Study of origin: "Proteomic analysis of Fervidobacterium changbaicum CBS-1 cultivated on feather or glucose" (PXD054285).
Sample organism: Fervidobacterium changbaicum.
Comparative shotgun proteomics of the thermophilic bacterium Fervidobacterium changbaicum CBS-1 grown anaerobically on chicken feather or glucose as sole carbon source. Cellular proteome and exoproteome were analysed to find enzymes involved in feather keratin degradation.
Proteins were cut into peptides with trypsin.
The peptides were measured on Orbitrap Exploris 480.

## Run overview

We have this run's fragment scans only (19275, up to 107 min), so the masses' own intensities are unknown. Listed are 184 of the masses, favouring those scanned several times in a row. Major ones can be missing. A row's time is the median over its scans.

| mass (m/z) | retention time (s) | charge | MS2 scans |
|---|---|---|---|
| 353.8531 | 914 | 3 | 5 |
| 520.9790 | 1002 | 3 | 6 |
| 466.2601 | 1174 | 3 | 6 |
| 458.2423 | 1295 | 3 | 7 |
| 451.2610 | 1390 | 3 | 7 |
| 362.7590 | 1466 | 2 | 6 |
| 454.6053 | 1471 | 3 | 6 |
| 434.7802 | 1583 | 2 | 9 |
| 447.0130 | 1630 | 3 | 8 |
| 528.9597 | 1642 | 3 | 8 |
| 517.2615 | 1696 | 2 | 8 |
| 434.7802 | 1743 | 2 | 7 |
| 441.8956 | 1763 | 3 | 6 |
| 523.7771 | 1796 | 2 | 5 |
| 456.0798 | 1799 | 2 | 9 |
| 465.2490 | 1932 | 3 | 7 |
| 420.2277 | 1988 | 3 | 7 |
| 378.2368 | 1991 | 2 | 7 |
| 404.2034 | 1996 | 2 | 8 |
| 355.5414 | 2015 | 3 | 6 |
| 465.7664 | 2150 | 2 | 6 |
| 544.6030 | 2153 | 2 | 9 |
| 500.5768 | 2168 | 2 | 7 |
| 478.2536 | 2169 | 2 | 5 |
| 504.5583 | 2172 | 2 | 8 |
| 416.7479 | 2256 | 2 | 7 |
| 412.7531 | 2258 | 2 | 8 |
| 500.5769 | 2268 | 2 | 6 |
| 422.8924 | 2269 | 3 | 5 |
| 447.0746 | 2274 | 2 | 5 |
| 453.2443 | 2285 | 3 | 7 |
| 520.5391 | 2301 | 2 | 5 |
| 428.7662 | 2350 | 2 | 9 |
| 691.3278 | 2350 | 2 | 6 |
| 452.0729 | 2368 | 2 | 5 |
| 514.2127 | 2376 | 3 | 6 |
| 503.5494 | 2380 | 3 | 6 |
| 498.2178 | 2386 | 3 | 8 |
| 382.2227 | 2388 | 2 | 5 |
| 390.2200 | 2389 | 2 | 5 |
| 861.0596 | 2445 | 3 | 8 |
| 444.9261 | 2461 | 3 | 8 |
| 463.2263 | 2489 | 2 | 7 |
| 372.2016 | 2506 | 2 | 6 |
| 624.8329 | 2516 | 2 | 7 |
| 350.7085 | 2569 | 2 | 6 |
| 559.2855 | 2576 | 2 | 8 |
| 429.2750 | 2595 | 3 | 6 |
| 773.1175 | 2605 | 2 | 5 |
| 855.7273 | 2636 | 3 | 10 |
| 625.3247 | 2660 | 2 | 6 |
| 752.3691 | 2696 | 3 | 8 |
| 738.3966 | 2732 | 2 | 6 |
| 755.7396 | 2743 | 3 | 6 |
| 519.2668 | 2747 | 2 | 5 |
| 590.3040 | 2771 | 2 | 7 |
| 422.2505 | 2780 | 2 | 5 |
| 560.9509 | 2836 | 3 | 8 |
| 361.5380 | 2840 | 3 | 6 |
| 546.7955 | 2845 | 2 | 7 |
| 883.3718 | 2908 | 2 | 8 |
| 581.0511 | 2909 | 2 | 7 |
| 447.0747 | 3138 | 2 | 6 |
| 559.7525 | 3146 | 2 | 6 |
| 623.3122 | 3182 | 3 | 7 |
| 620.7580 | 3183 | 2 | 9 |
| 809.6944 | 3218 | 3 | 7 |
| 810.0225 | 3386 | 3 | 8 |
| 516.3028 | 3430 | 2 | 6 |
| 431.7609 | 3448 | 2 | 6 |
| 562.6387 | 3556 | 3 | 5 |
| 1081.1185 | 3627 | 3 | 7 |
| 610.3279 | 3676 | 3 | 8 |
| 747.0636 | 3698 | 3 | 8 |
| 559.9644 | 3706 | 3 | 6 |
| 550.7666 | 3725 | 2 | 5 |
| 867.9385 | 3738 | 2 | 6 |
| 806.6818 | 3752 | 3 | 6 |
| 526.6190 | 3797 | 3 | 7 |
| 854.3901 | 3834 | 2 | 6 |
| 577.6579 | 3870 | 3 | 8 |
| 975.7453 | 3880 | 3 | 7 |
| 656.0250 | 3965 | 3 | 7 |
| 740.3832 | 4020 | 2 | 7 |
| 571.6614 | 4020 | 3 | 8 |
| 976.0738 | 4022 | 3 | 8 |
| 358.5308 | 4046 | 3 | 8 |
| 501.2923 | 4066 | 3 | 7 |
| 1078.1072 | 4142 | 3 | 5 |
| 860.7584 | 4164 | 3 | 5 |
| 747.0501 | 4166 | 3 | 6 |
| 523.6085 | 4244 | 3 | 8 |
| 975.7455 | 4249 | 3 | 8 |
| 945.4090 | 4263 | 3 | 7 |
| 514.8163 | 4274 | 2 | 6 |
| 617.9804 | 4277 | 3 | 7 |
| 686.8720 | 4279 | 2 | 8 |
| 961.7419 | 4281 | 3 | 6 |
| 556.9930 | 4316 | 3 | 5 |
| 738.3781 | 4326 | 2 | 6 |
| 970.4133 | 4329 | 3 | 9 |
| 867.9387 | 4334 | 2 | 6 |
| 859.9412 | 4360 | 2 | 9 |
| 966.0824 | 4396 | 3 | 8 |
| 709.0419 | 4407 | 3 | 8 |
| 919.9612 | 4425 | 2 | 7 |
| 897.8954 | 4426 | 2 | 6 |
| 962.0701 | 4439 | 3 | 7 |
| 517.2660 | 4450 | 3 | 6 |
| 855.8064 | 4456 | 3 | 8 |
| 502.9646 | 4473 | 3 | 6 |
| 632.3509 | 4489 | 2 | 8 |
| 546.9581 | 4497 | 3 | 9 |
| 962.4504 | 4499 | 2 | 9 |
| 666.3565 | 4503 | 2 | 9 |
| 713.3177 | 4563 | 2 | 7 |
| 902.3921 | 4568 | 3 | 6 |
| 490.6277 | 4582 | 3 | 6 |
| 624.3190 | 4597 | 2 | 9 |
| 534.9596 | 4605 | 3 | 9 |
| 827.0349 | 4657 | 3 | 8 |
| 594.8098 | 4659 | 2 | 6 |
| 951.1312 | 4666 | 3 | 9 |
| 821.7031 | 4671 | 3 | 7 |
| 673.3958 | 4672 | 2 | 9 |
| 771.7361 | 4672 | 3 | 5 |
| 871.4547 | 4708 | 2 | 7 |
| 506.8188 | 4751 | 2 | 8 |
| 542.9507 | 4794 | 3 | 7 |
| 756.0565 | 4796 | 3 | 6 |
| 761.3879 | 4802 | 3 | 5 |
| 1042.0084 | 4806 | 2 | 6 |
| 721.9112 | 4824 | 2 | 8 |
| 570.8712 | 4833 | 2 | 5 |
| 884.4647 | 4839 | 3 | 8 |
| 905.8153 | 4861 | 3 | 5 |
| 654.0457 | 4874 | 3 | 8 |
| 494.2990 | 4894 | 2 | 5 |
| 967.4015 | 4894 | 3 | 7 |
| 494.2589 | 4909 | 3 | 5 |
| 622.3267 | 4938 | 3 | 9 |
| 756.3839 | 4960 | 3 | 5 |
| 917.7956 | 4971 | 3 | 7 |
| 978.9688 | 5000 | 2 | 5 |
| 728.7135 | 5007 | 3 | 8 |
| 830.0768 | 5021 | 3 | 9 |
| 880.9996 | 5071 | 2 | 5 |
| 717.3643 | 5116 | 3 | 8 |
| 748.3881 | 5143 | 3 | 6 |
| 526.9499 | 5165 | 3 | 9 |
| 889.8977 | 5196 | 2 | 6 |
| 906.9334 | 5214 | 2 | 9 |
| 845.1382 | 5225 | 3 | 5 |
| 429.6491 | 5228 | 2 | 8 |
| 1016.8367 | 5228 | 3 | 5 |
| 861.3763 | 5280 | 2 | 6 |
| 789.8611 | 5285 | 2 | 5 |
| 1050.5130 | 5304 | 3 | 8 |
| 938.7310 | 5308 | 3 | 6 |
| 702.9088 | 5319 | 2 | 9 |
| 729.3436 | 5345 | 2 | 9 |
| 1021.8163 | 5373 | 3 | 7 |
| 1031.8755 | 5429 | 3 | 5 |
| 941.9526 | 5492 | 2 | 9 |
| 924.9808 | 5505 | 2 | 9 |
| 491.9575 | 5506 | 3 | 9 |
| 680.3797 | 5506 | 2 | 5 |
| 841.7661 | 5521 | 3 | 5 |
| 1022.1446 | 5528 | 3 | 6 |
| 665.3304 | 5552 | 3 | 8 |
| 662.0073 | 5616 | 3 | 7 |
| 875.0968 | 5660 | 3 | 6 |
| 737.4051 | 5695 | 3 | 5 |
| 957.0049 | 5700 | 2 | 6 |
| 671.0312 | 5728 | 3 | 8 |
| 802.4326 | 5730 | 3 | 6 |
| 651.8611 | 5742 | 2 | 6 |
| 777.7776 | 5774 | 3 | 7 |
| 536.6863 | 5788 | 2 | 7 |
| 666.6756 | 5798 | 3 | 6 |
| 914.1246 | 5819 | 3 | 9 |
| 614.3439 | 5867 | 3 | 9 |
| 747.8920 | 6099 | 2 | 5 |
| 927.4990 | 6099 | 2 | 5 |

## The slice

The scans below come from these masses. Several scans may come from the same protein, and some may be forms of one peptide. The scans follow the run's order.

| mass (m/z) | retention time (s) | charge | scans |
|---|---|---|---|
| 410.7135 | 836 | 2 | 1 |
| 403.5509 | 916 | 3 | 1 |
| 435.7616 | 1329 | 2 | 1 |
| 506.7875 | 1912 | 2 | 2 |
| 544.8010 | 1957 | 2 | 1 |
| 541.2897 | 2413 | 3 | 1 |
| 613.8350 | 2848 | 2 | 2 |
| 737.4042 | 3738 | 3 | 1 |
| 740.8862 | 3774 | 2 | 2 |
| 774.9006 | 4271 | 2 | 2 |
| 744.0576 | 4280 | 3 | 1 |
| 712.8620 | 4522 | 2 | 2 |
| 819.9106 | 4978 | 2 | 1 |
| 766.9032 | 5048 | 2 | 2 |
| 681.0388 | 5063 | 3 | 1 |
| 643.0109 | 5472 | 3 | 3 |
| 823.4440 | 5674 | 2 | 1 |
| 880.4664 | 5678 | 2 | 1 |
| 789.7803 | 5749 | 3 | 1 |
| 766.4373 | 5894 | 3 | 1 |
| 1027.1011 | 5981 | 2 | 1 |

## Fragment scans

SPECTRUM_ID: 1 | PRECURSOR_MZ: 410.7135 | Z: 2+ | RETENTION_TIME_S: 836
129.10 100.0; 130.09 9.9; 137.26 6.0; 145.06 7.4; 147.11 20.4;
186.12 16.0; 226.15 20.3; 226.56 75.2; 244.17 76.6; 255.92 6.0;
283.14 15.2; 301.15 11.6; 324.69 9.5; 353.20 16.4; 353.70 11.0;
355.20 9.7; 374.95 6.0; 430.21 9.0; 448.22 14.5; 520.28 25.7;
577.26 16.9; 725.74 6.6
What it could be:
- DGKFEPK | 99%
Fragment annotation: y1-H2O at 129.10, y1-NH3 at 130.09, a2 at 145.06, y1 at 147.11, int GK at 186.12, y2-H2O at 226.15, y2 at 244.17, b3-H2O at 283.14, b3 at 301.15, y5 2+ at 324.69, y6 2+ at 353.20, y3-H2O at 355.20, b4-H2O at 430.21, b4 at 448.22, y4 at 520.28, b5 at 577.26

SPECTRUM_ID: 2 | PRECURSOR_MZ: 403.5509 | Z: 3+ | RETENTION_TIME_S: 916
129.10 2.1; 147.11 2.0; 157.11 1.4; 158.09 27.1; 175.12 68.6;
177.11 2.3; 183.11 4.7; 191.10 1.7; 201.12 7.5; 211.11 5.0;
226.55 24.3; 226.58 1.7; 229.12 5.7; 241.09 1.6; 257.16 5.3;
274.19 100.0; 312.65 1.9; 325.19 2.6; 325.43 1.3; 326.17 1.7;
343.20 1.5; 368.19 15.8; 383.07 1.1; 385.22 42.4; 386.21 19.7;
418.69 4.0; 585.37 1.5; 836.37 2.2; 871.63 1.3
What it could be: not identified

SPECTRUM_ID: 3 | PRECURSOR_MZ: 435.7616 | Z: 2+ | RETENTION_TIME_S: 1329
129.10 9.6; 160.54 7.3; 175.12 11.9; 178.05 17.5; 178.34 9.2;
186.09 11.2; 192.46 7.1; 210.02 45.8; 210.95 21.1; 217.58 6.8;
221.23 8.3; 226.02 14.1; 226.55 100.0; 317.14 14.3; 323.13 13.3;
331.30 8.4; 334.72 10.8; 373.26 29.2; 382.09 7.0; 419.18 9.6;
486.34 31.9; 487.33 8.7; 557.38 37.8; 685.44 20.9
What it could be:
- ANQAIVVR | 99%
Fragment annotation: y1 at 175.12, b2 at 186.09, y3 at 373.26, y4 at 486.34, y5 at 557.38, y6 at 685.44

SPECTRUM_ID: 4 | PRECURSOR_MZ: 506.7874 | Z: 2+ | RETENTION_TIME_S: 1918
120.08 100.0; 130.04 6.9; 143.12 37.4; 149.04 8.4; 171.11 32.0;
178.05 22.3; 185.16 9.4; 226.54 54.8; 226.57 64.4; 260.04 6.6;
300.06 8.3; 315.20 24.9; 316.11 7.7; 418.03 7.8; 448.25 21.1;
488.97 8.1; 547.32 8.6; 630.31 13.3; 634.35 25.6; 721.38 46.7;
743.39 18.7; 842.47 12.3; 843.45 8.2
What it could be:
- AVVLDEAPAK | 90%
Fragment annotation: a2 at 143.12, b2 at 171.11, y3 at 315.20, y6 at 630.31, y7 at 743.39, y8 at 842.47

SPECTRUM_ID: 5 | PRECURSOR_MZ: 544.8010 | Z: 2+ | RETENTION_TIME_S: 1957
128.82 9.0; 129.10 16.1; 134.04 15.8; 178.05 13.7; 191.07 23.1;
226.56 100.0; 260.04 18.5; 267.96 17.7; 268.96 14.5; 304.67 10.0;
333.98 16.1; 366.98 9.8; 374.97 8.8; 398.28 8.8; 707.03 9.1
What it could be:
- KVAVQLGTTGD | 85%
Fragment annotation: y1 at 134.04, y2 at 191.07, b4 at 398.28

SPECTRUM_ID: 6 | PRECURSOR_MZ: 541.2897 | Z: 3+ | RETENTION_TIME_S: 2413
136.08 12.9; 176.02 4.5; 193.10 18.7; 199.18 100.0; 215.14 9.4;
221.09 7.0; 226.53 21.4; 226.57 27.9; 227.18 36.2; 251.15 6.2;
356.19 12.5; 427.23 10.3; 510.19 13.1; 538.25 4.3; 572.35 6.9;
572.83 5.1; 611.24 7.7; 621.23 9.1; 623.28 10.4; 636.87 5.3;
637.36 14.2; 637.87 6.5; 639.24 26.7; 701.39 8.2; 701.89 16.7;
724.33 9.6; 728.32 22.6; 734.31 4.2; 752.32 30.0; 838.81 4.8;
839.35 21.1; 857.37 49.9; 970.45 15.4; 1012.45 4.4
What it could be:
- GYEELSREELLRK | 90%
Fragment annotation: Y immonium at 136.08, a2 at 193.10, b2 at 221.09, y9 2+ at 572.35, y10 2+ at 636.87, y11 2+ at 701.39

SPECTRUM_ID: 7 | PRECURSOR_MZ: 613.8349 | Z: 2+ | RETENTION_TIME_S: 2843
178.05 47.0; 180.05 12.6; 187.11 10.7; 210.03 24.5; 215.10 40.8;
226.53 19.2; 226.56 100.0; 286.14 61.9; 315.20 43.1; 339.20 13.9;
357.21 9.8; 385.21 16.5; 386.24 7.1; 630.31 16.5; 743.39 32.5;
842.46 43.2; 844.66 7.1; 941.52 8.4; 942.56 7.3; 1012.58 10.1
Compared with scan 4, the neutral mass is about 214.09 Da heavier. The peaks in common include that scan's y3, y6, y7 and y8. Shifted by that mass: that scan's b2 to 385.21 (b4 here).
What it could be:
- VDAVVLDEAPAK | 99%
Fragment annotation: a2 at 187.11, b2 at 215.10, b3 at 286.14, y3 at 315.20, a4 at 357.21, b4 at 385.21, y4 at 386.24, y6 at 630.31, y7 at 743.39, y8 at 842.46, y9 at 941.52, y10 at 1012.58

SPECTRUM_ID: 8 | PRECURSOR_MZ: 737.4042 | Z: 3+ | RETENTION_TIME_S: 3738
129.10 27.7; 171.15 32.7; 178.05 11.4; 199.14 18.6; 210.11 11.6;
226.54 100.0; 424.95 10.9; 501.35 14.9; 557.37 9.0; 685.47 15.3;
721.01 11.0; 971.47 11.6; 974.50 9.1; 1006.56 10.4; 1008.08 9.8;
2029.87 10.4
What it could be:
- VVDFSKPYFEANQAIVVRK | 60%
Fragment annotation: y1-H2O at 129.10, a2 at 171.15, b2 at 199.14, y4 at 501.35, y6 at 685.47

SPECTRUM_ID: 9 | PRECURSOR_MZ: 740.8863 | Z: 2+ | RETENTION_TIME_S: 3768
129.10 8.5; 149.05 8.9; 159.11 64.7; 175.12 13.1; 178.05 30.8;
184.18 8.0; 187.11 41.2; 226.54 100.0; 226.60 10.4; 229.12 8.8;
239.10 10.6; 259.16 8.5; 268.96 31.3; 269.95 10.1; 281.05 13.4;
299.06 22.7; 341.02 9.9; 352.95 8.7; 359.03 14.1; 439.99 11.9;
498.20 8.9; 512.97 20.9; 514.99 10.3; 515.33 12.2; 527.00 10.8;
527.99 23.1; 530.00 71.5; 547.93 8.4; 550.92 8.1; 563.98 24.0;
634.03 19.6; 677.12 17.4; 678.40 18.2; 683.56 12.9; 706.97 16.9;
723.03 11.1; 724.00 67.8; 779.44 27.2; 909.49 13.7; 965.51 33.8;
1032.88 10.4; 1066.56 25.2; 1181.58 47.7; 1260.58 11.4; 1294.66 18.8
What it could be:
- SVIDTGETYGIAVR | 99%
Fragment annotation: a2 at 159.11, y1 at 175.12, b2 at 187.11, y5 at 515.33, y6 at 678.40, y7 at 779.44, y9 at 965.51, y10 at 1066.56, y11 at 1181.58, y12 at 1294.66

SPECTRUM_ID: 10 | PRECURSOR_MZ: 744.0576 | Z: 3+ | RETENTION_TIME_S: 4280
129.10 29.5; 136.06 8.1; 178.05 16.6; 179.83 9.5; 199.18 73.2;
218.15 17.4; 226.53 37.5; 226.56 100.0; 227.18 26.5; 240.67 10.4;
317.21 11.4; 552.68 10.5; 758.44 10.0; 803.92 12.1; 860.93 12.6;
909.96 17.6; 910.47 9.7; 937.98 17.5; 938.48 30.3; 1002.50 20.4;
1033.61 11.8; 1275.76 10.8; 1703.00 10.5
What it could be:
- ILEGPNSEDLEFKNVVEVAK | 90%
Fragment annotation: y1-H2O at 129.10, a2 at 199.18, y2 at 218.15, b2 at 227.18, y3 at 317.21, y7 at 758.44, y14 2+ at 803.92, y15 2+ at 860.93, y17 2+ at 937.98, y17 2+ 13C at 938.48, y18 2+ at 1002.50, y9 at 1033.61

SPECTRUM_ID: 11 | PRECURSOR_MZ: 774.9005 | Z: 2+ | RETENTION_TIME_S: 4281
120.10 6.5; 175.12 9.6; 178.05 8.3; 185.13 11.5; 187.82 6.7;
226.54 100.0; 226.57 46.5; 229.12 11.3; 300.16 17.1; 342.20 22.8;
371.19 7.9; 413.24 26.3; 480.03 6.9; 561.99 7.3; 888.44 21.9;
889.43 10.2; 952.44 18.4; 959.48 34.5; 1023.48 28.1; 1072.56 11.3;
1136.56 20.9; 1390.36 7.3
What it could be:
- IDLAIAGM[+15.9949]TITEER | 90%
Fragment annotation: y1 at 175.12, b2 at 229.12, int DLA at 300.16, b3 at 342.20, b4 at 413.24, y8-CH4SO at 888.44, y8 at 952.44, y9-CH4SO at 959.48, y9 at 1023.48, y10-CH4SO at 1072.56, y10 at 1136.56

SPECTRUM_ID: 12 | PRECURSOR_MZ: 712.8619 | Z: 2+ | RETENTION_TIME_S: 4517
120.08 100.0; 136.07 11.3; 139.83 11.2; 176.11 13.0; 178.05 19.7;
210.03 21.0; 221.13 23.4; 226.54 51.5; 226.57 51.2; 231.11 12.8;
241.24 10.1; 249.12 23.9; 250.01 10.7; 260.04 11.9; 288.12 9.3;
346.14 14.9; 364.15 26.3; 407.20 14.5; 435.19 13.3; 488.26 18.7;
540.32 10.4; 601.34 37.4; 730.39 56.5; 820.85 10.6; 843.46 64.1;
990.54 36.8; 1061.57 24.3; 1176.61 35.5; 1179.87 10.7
What it could be:
- FTDAFLELQNAR | 99%
Fragment annotation: F immonium at 120.08, a2 at 221.13, b2-H2O at 231.11, b2 at 249.12, int TDA at 288.12, b3-H2O at 346.14, b3 at 364.15, b4 at 435.19, y4 at 488.26, y5 at 601.34, y6 at 730.39, y7 at 843.46, y8 at 990.54, y9 at 1061.57, y10 at 1176.61

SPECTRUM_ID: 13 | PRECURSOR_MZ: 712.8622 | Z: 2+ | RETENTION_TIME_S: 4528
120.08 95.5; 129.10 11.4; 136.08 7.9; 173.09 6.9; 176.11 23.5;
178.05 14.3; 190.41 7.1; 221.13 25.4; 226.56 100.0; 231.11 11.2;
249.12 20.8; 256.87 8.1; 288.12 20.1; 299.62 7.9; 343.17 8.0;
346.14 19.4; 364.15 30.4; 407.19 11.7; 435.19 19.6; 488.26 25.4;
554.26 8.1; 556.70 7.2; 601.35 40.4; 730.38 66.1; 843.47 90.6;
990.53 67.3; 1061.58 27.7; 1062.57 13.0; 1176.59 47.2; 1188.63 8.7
The same precursor as scan 12 and at about the same time. Recurring here: scan 12's b3, b4, y4, y5, y6, y7, y8 and y10.
What it could be:
- FTDAFLELQNAR | 99%
Fragment annotation: F immonium at 120.08, a2 at 221.13, b2-H2O at 231.11, b2 at 249.12, int TDA at 288.12, y3-NH3 at 343.17, b3-H2O at 346.14, b3 at 364.15, a4 at 407.19, b4 at 435.19, y4 at 488.26, y5 at 601.35, y6 at 730.38, y7 at 843.47, y8 at 990.53, y10 at 1176.59

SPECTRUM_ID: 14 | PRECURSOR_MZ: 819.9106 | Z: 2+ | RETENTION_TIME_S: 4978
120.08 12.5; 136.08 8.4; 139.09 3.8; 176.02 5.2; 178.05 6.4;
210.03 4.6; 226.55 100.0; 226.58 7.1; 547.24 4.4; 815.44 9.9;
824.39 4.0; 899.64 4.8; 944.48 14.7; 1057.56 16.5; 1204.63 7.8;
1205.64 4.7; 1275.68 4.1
Against scan 13, this peptide measures about 214.10 Da heavier. Moved by the same mass: that scan's y5 to 815.44 (y7 here), y6 to 944.48 (y8 here), y7 to 1057.56 (y9 here), y8 to 1204.63 (y10 here).
What it could be:
- FTDAFLELQNARVD | 90%
Fragment annotation: F immonium at 120.08, y7 at 815.44, b7 at 824.39, y8 at 944.48, y9 at 1057.56, y10 at 1204.63, y11 at 1275.68

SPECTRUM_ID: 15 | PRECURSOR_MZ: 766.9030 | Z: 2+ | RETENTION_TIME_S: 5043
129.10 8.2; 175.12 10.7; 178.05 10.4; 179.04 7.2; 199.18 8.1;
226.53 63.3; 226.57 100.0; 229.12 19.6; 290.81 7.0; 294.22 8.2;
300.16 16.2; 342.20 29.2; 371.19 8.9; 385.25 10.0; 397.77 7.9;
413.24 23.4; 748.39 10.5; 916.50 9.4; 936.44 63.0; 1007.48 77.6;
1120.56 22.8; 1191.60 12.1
Relative to scan 11, this peptide measures about 15.99 Da lighter. Recurring here: scan 11's b2, b3, b4 and y1. Shifted by that mass: scan 11's y8 to 936.44, y9 to 1007.48, y10 to 1120.56.
What it could be:
- IDLAIAGMTITEER | 99%
Fragment annotation: y1 at 175.12, b2 at 229.12, int DLA at 300.16, b3 at 342.20, a4 at 385.25, b4 at 413.24, y8 at 936.44, y9 at 1007.48, y10 at 1120.56, y11 at 1191.60

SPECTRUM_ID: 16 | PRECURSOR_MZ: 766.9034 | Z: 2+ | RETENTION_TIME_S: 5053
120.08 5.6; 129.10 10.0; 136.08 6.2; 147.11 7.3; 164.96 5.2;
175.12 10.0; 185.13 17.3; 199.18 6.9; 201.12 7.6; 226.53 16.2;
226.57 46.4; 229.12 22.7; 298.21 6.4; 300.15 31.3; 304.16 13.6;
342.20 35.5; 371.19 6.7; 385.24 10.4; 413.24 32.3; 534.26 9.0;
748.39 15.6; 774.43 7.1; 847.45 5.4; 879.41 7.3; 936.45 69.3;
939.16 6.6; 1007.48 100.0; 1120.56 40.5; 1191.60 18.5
The same precursor as scan 15 and at about the same time. Shared peaks include scan 15's b2, b3, b4, y1, y8, y9, y10 and y11.
What it could be:
- IDLAIAGMTITEER | 99%
Fragment annotation: y1 at 175.12, int LA at 185.13, a2 at 201.12, b2 at 229.12, int LAI at 298.21, int DLA at 300.15, y2 at 304.16, b3 at 342.20, a4 at 385.24, b4 at 413.24, y4 at 534.26, y6 at 748.39, y7 at 879.41, y8 at 936.45, y9 at 1007.48, y10 at 1120.56, y11 at 1191.60

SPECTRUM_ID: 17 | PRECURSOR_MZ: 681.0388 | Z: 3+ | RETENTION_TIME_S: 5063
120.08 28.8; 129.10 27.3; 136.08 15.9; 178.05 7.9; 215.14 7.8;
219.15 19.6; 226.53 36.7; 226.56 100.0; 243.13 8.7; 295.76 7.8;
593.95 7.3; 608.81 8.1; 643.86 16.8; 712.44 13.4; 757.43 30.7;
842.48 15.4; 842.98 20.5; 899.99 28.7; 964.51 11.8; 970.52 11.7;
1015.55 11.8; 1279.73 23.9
What it could be:
- LEDGINLAGTLGSIGEIGRR | 90%
Fragment annotation: a2 at 215.14, b2 at 243.13, y13 2+ at 643.86, y15 2+ at 757.43, y17 2+ at 842.48, y17 2+ 13C at 842.98, y18 2+ at 899.99, y19 2+ at 964.51

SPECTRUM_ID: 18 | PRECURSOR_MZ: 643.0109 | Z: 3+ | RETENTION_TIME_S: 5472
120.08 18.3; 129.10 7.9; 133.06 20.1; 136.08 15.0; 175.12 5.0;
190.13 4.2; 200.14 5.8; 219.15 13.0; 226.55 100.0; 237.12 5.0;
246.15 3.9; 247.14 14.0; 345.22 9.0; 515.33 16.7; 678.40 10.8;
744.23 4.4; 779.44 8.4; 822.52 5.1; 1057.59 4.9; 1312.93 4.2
Against scan 9, the neutral mass is about 446.25 Da heavier. Recurring here: scan 9's y1, y5, y6 and y7.
What it could be:
- FVISSVIDTGETYGIAVR | 90%
Fragment annotation: F immonium at 120.08, Y immonium at 136.08, y1 at 175.12, a2 at 219.15, b2 at 247.14, y3 at 345.22, y5 at 515.33, y6 at 678.40, y7 at 779.44

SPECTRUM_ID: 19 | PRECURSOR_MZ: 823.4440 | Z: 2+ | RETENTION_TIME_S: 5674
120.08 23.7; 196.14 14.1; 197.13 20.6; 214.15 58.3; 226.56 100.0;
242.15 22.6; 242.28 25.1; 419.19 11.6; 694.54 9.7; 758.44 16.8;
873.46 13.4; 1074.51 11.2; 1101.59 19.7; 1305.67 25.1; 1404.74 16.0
What it could be:
- QIVGFDIDIANELAK | 90%
Fragment annotation: F immonium at 120.08, a2 at 214.15, b2 at 242.15, int VGFD at 419.19, y7 at 758.44, y8 at 873.46, y10 at 1101.59, y12 at 1305.67, y13 at 1404.74

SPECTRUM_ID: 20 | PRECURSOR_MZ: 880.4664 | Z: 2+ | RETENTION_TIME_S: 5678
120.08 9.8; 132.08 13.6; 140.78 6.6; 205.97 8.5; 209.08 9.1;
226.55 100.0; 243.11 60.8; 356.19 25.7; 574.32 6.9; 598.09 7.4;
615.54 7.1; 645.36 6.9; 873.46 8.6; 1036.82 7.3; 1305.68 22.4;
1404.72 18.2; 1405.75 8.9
Compared with scan 19, the neutral mass is about 114.04 Da heavier. The peaks in common include that scan's y8, y12 and y13. Shifted by that mass: that scan's b2 to 356.19 (b3 here).
What it could be:
- NQIVGFDIDIANELAK | 90%
Fragment annotation: F immonium at 120.08, b2 at 243.11, b3 at 356.19, y5 at 574.32, y6 at 645.36, y8 at 873.46, y12 at 1305.68, y13 at 1404.72

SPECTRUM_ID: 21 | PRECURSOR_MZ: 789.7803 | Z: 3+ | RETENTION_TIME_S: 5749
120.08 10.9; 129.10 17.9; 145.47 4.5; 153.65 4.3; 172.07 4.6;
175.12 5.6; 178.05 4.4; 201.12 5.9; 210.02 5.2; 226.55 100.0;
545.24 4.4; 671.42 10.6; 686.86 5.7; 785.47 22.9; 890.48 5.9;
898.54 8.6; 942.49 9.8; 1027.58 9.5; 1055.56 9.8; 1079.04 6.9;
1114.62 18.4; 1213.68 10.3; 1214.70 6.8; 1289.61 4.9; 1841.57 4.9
What it could be:
- VAVQLGTTGDLVVSEINGIQVVR | 90%
Fragment annotation: y1 at 175.12, y6 at 671.42, y7 at 785.47, y8 at 898.54, b10 at 942.49, y9 at 1027.58, b11 at 1055.56, y10 at 1114.62, y11 at 1213.68

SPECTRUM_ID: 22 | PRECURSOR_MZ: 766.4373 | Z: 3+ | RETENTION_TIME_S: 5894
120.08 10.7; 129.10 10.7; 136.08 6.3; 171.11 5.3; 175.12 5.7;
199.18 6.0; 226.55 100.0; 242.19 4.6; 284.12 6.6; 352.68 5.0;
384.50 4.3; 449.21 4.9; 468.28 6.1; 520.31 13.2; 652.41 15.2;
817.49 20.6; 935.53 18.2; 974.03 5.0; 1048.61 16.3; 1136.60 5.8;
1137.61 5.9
What it could be:
- RIPTALPEGLLGFDPSLPLYK | 90%
Fragment annotation: F immonium at 120.08, y1-H2O at 129.10, Y immonium at 136.08, int GL at 171.11, b3-H2O 2+ at 175.12, a2 at 242.19, int PEG at 284.12, b9 2+ at 468.28, y4 at 520.31, b6 at 652.41, y7 at 817.49, b9 at 935.53, b10 at 1048.61, y10 at 1136.60

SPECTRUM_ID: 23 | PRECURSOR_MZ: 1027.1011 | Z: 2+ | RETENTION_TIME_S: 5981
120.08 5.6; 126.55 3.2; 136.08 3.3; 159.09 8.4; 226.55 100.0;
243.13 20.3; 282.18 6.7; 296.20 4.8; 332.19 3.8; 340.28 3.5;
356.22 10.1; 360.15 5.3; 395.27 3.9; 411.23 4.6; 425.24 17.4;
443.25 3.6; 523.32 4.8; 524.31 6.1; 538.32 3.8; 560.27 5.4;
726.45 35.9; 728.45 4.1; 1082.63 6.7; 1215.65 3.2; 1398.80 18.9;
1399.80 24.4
What it could be:
- LEIVSLPFDSLIPALLQGK | 80%
- LEISVLPFDSLIPALLQGK | 10%
These differ by one swap of neighbours.
Fragment annotation under the best match: F immonium at 120.08, b2 at 243.13, int IPA at 282.18, y3 at 332.19, b3 at 356.22, int PFD at 360.15, int LIPA at 395.27, int PALLQ at 523.32, b5-H2O at 524.31, int PFDSL at 560.27, y7 at 726.45, y13 at 1398.80, y13 13C at 1399.80

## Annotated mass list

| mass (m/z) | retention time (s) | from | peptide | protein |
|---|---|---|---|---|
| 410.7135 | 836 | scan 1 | DGKFEPK | Basic amino acid ABC transporter substrate-binding protein (A0ABX5QR36) |
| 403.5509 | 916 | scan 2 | not assigned | - |
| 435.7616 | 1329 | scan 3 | ANQAIVVR | Basic amino acid ABC transporter substrate-binding protein (A0ABX5QR36) |
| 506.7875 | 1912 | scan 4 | AVVLDEAPAK | Basic amino acid ABC transporter substrate-binding protein (A0ABX5QR36) |
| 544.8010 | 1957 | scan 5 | KVAVQLGTTGD | Basic amino acid ABC transporter substrate-binding protein (A0ABX5QR36) |
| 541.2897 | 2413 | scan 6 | GYEELSREELLRK | - |
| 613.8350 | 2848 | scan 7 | VDAVVLDEAPAK | Basic amino acid ABC transporter substrate-binding protein (A0ABX5QR36) |
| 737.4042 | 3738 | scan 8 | VVDFSKPYFEANQAIVVRK (uncertain) | Basic amino acid ABC transporter substrate-binding protein (A0ABX5QR36), if the peptide is right |
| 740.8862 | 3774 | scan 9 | SVIDTGETYGIAVR | Basic amino acid ABC transporter substrate-binding protein (A0ABX5QR36) |
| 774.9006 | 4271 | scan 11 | IDLAIAGM[+15.9949]TITEER | Basic amino acid ABC transporter substrate-binding protein (A0ABX5QR36) |
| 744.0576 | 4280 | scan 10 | ILEGPNSEDLEFKNVVEVAK | - |
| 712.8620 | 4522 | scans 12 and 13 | FTDAFLELQNAR | Basic amino acid ABC transporter substrate-binding protein (A0ABX5QR36) |
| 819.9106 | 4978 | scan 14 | FTDAFLELQNARVD | Basic amino acid ABC transporter substrate-binding protein (A0ABX5QR36) |
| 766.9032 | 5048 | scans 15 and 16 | IDLAIAGMTITEER | Basic amino acid ABC transporter substrate-binding protein (A0ABX5QR36) |
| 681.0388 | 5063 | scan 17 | LEDGINLAGTLGSIGEIGRR | - |
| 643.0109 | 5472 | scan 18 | FVISSVIDTGETYGIAVR | Basic amino acid ABC transporter substrate-binding protein (A0ABX5QR36) |
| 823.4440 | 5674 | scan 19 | QIVGFDIDIANELAK | Basic amino acid ABC transporter substrate-binding protein (A0ABX5QR36) |
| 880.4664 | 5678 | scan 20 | NQIVGFDIDIANELAK | Basic amino acid ABC transporter substrate-binding protein (A0ABX5QR36) |
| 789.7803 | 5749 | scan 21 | VAVQLGTTGDLVVSEINGIQVVR | Basic amino acid ABC transporter substrate-binding protein (A0ABX5QR36) |
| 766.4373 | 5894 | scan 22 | RIPTALPEGLLGFDPSLPLYK | - |
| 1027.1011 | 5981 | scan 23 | LEIVSLPFDSLIPALLQGK (uncertain) | Basic amino acid ABC transporter substrate-binding protein (A0ABX5QR36), if the peptide is right |

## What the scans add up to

- Scans 1, 3, 4, 5, 7, 9, 11, 12, 13, 14, 15, 16, 18, 19, 20 and 21: 13 peptides of Basic amino acid ABC transporter substrate-binding protein (CBS1_03555, A0ABX5QR36). These scans cover residues 52-67, 92-105, 118-125, 127-133, 142-165, 169-192 and 201-218 of its 250 residues. Scans 8 and 23 may belong here too.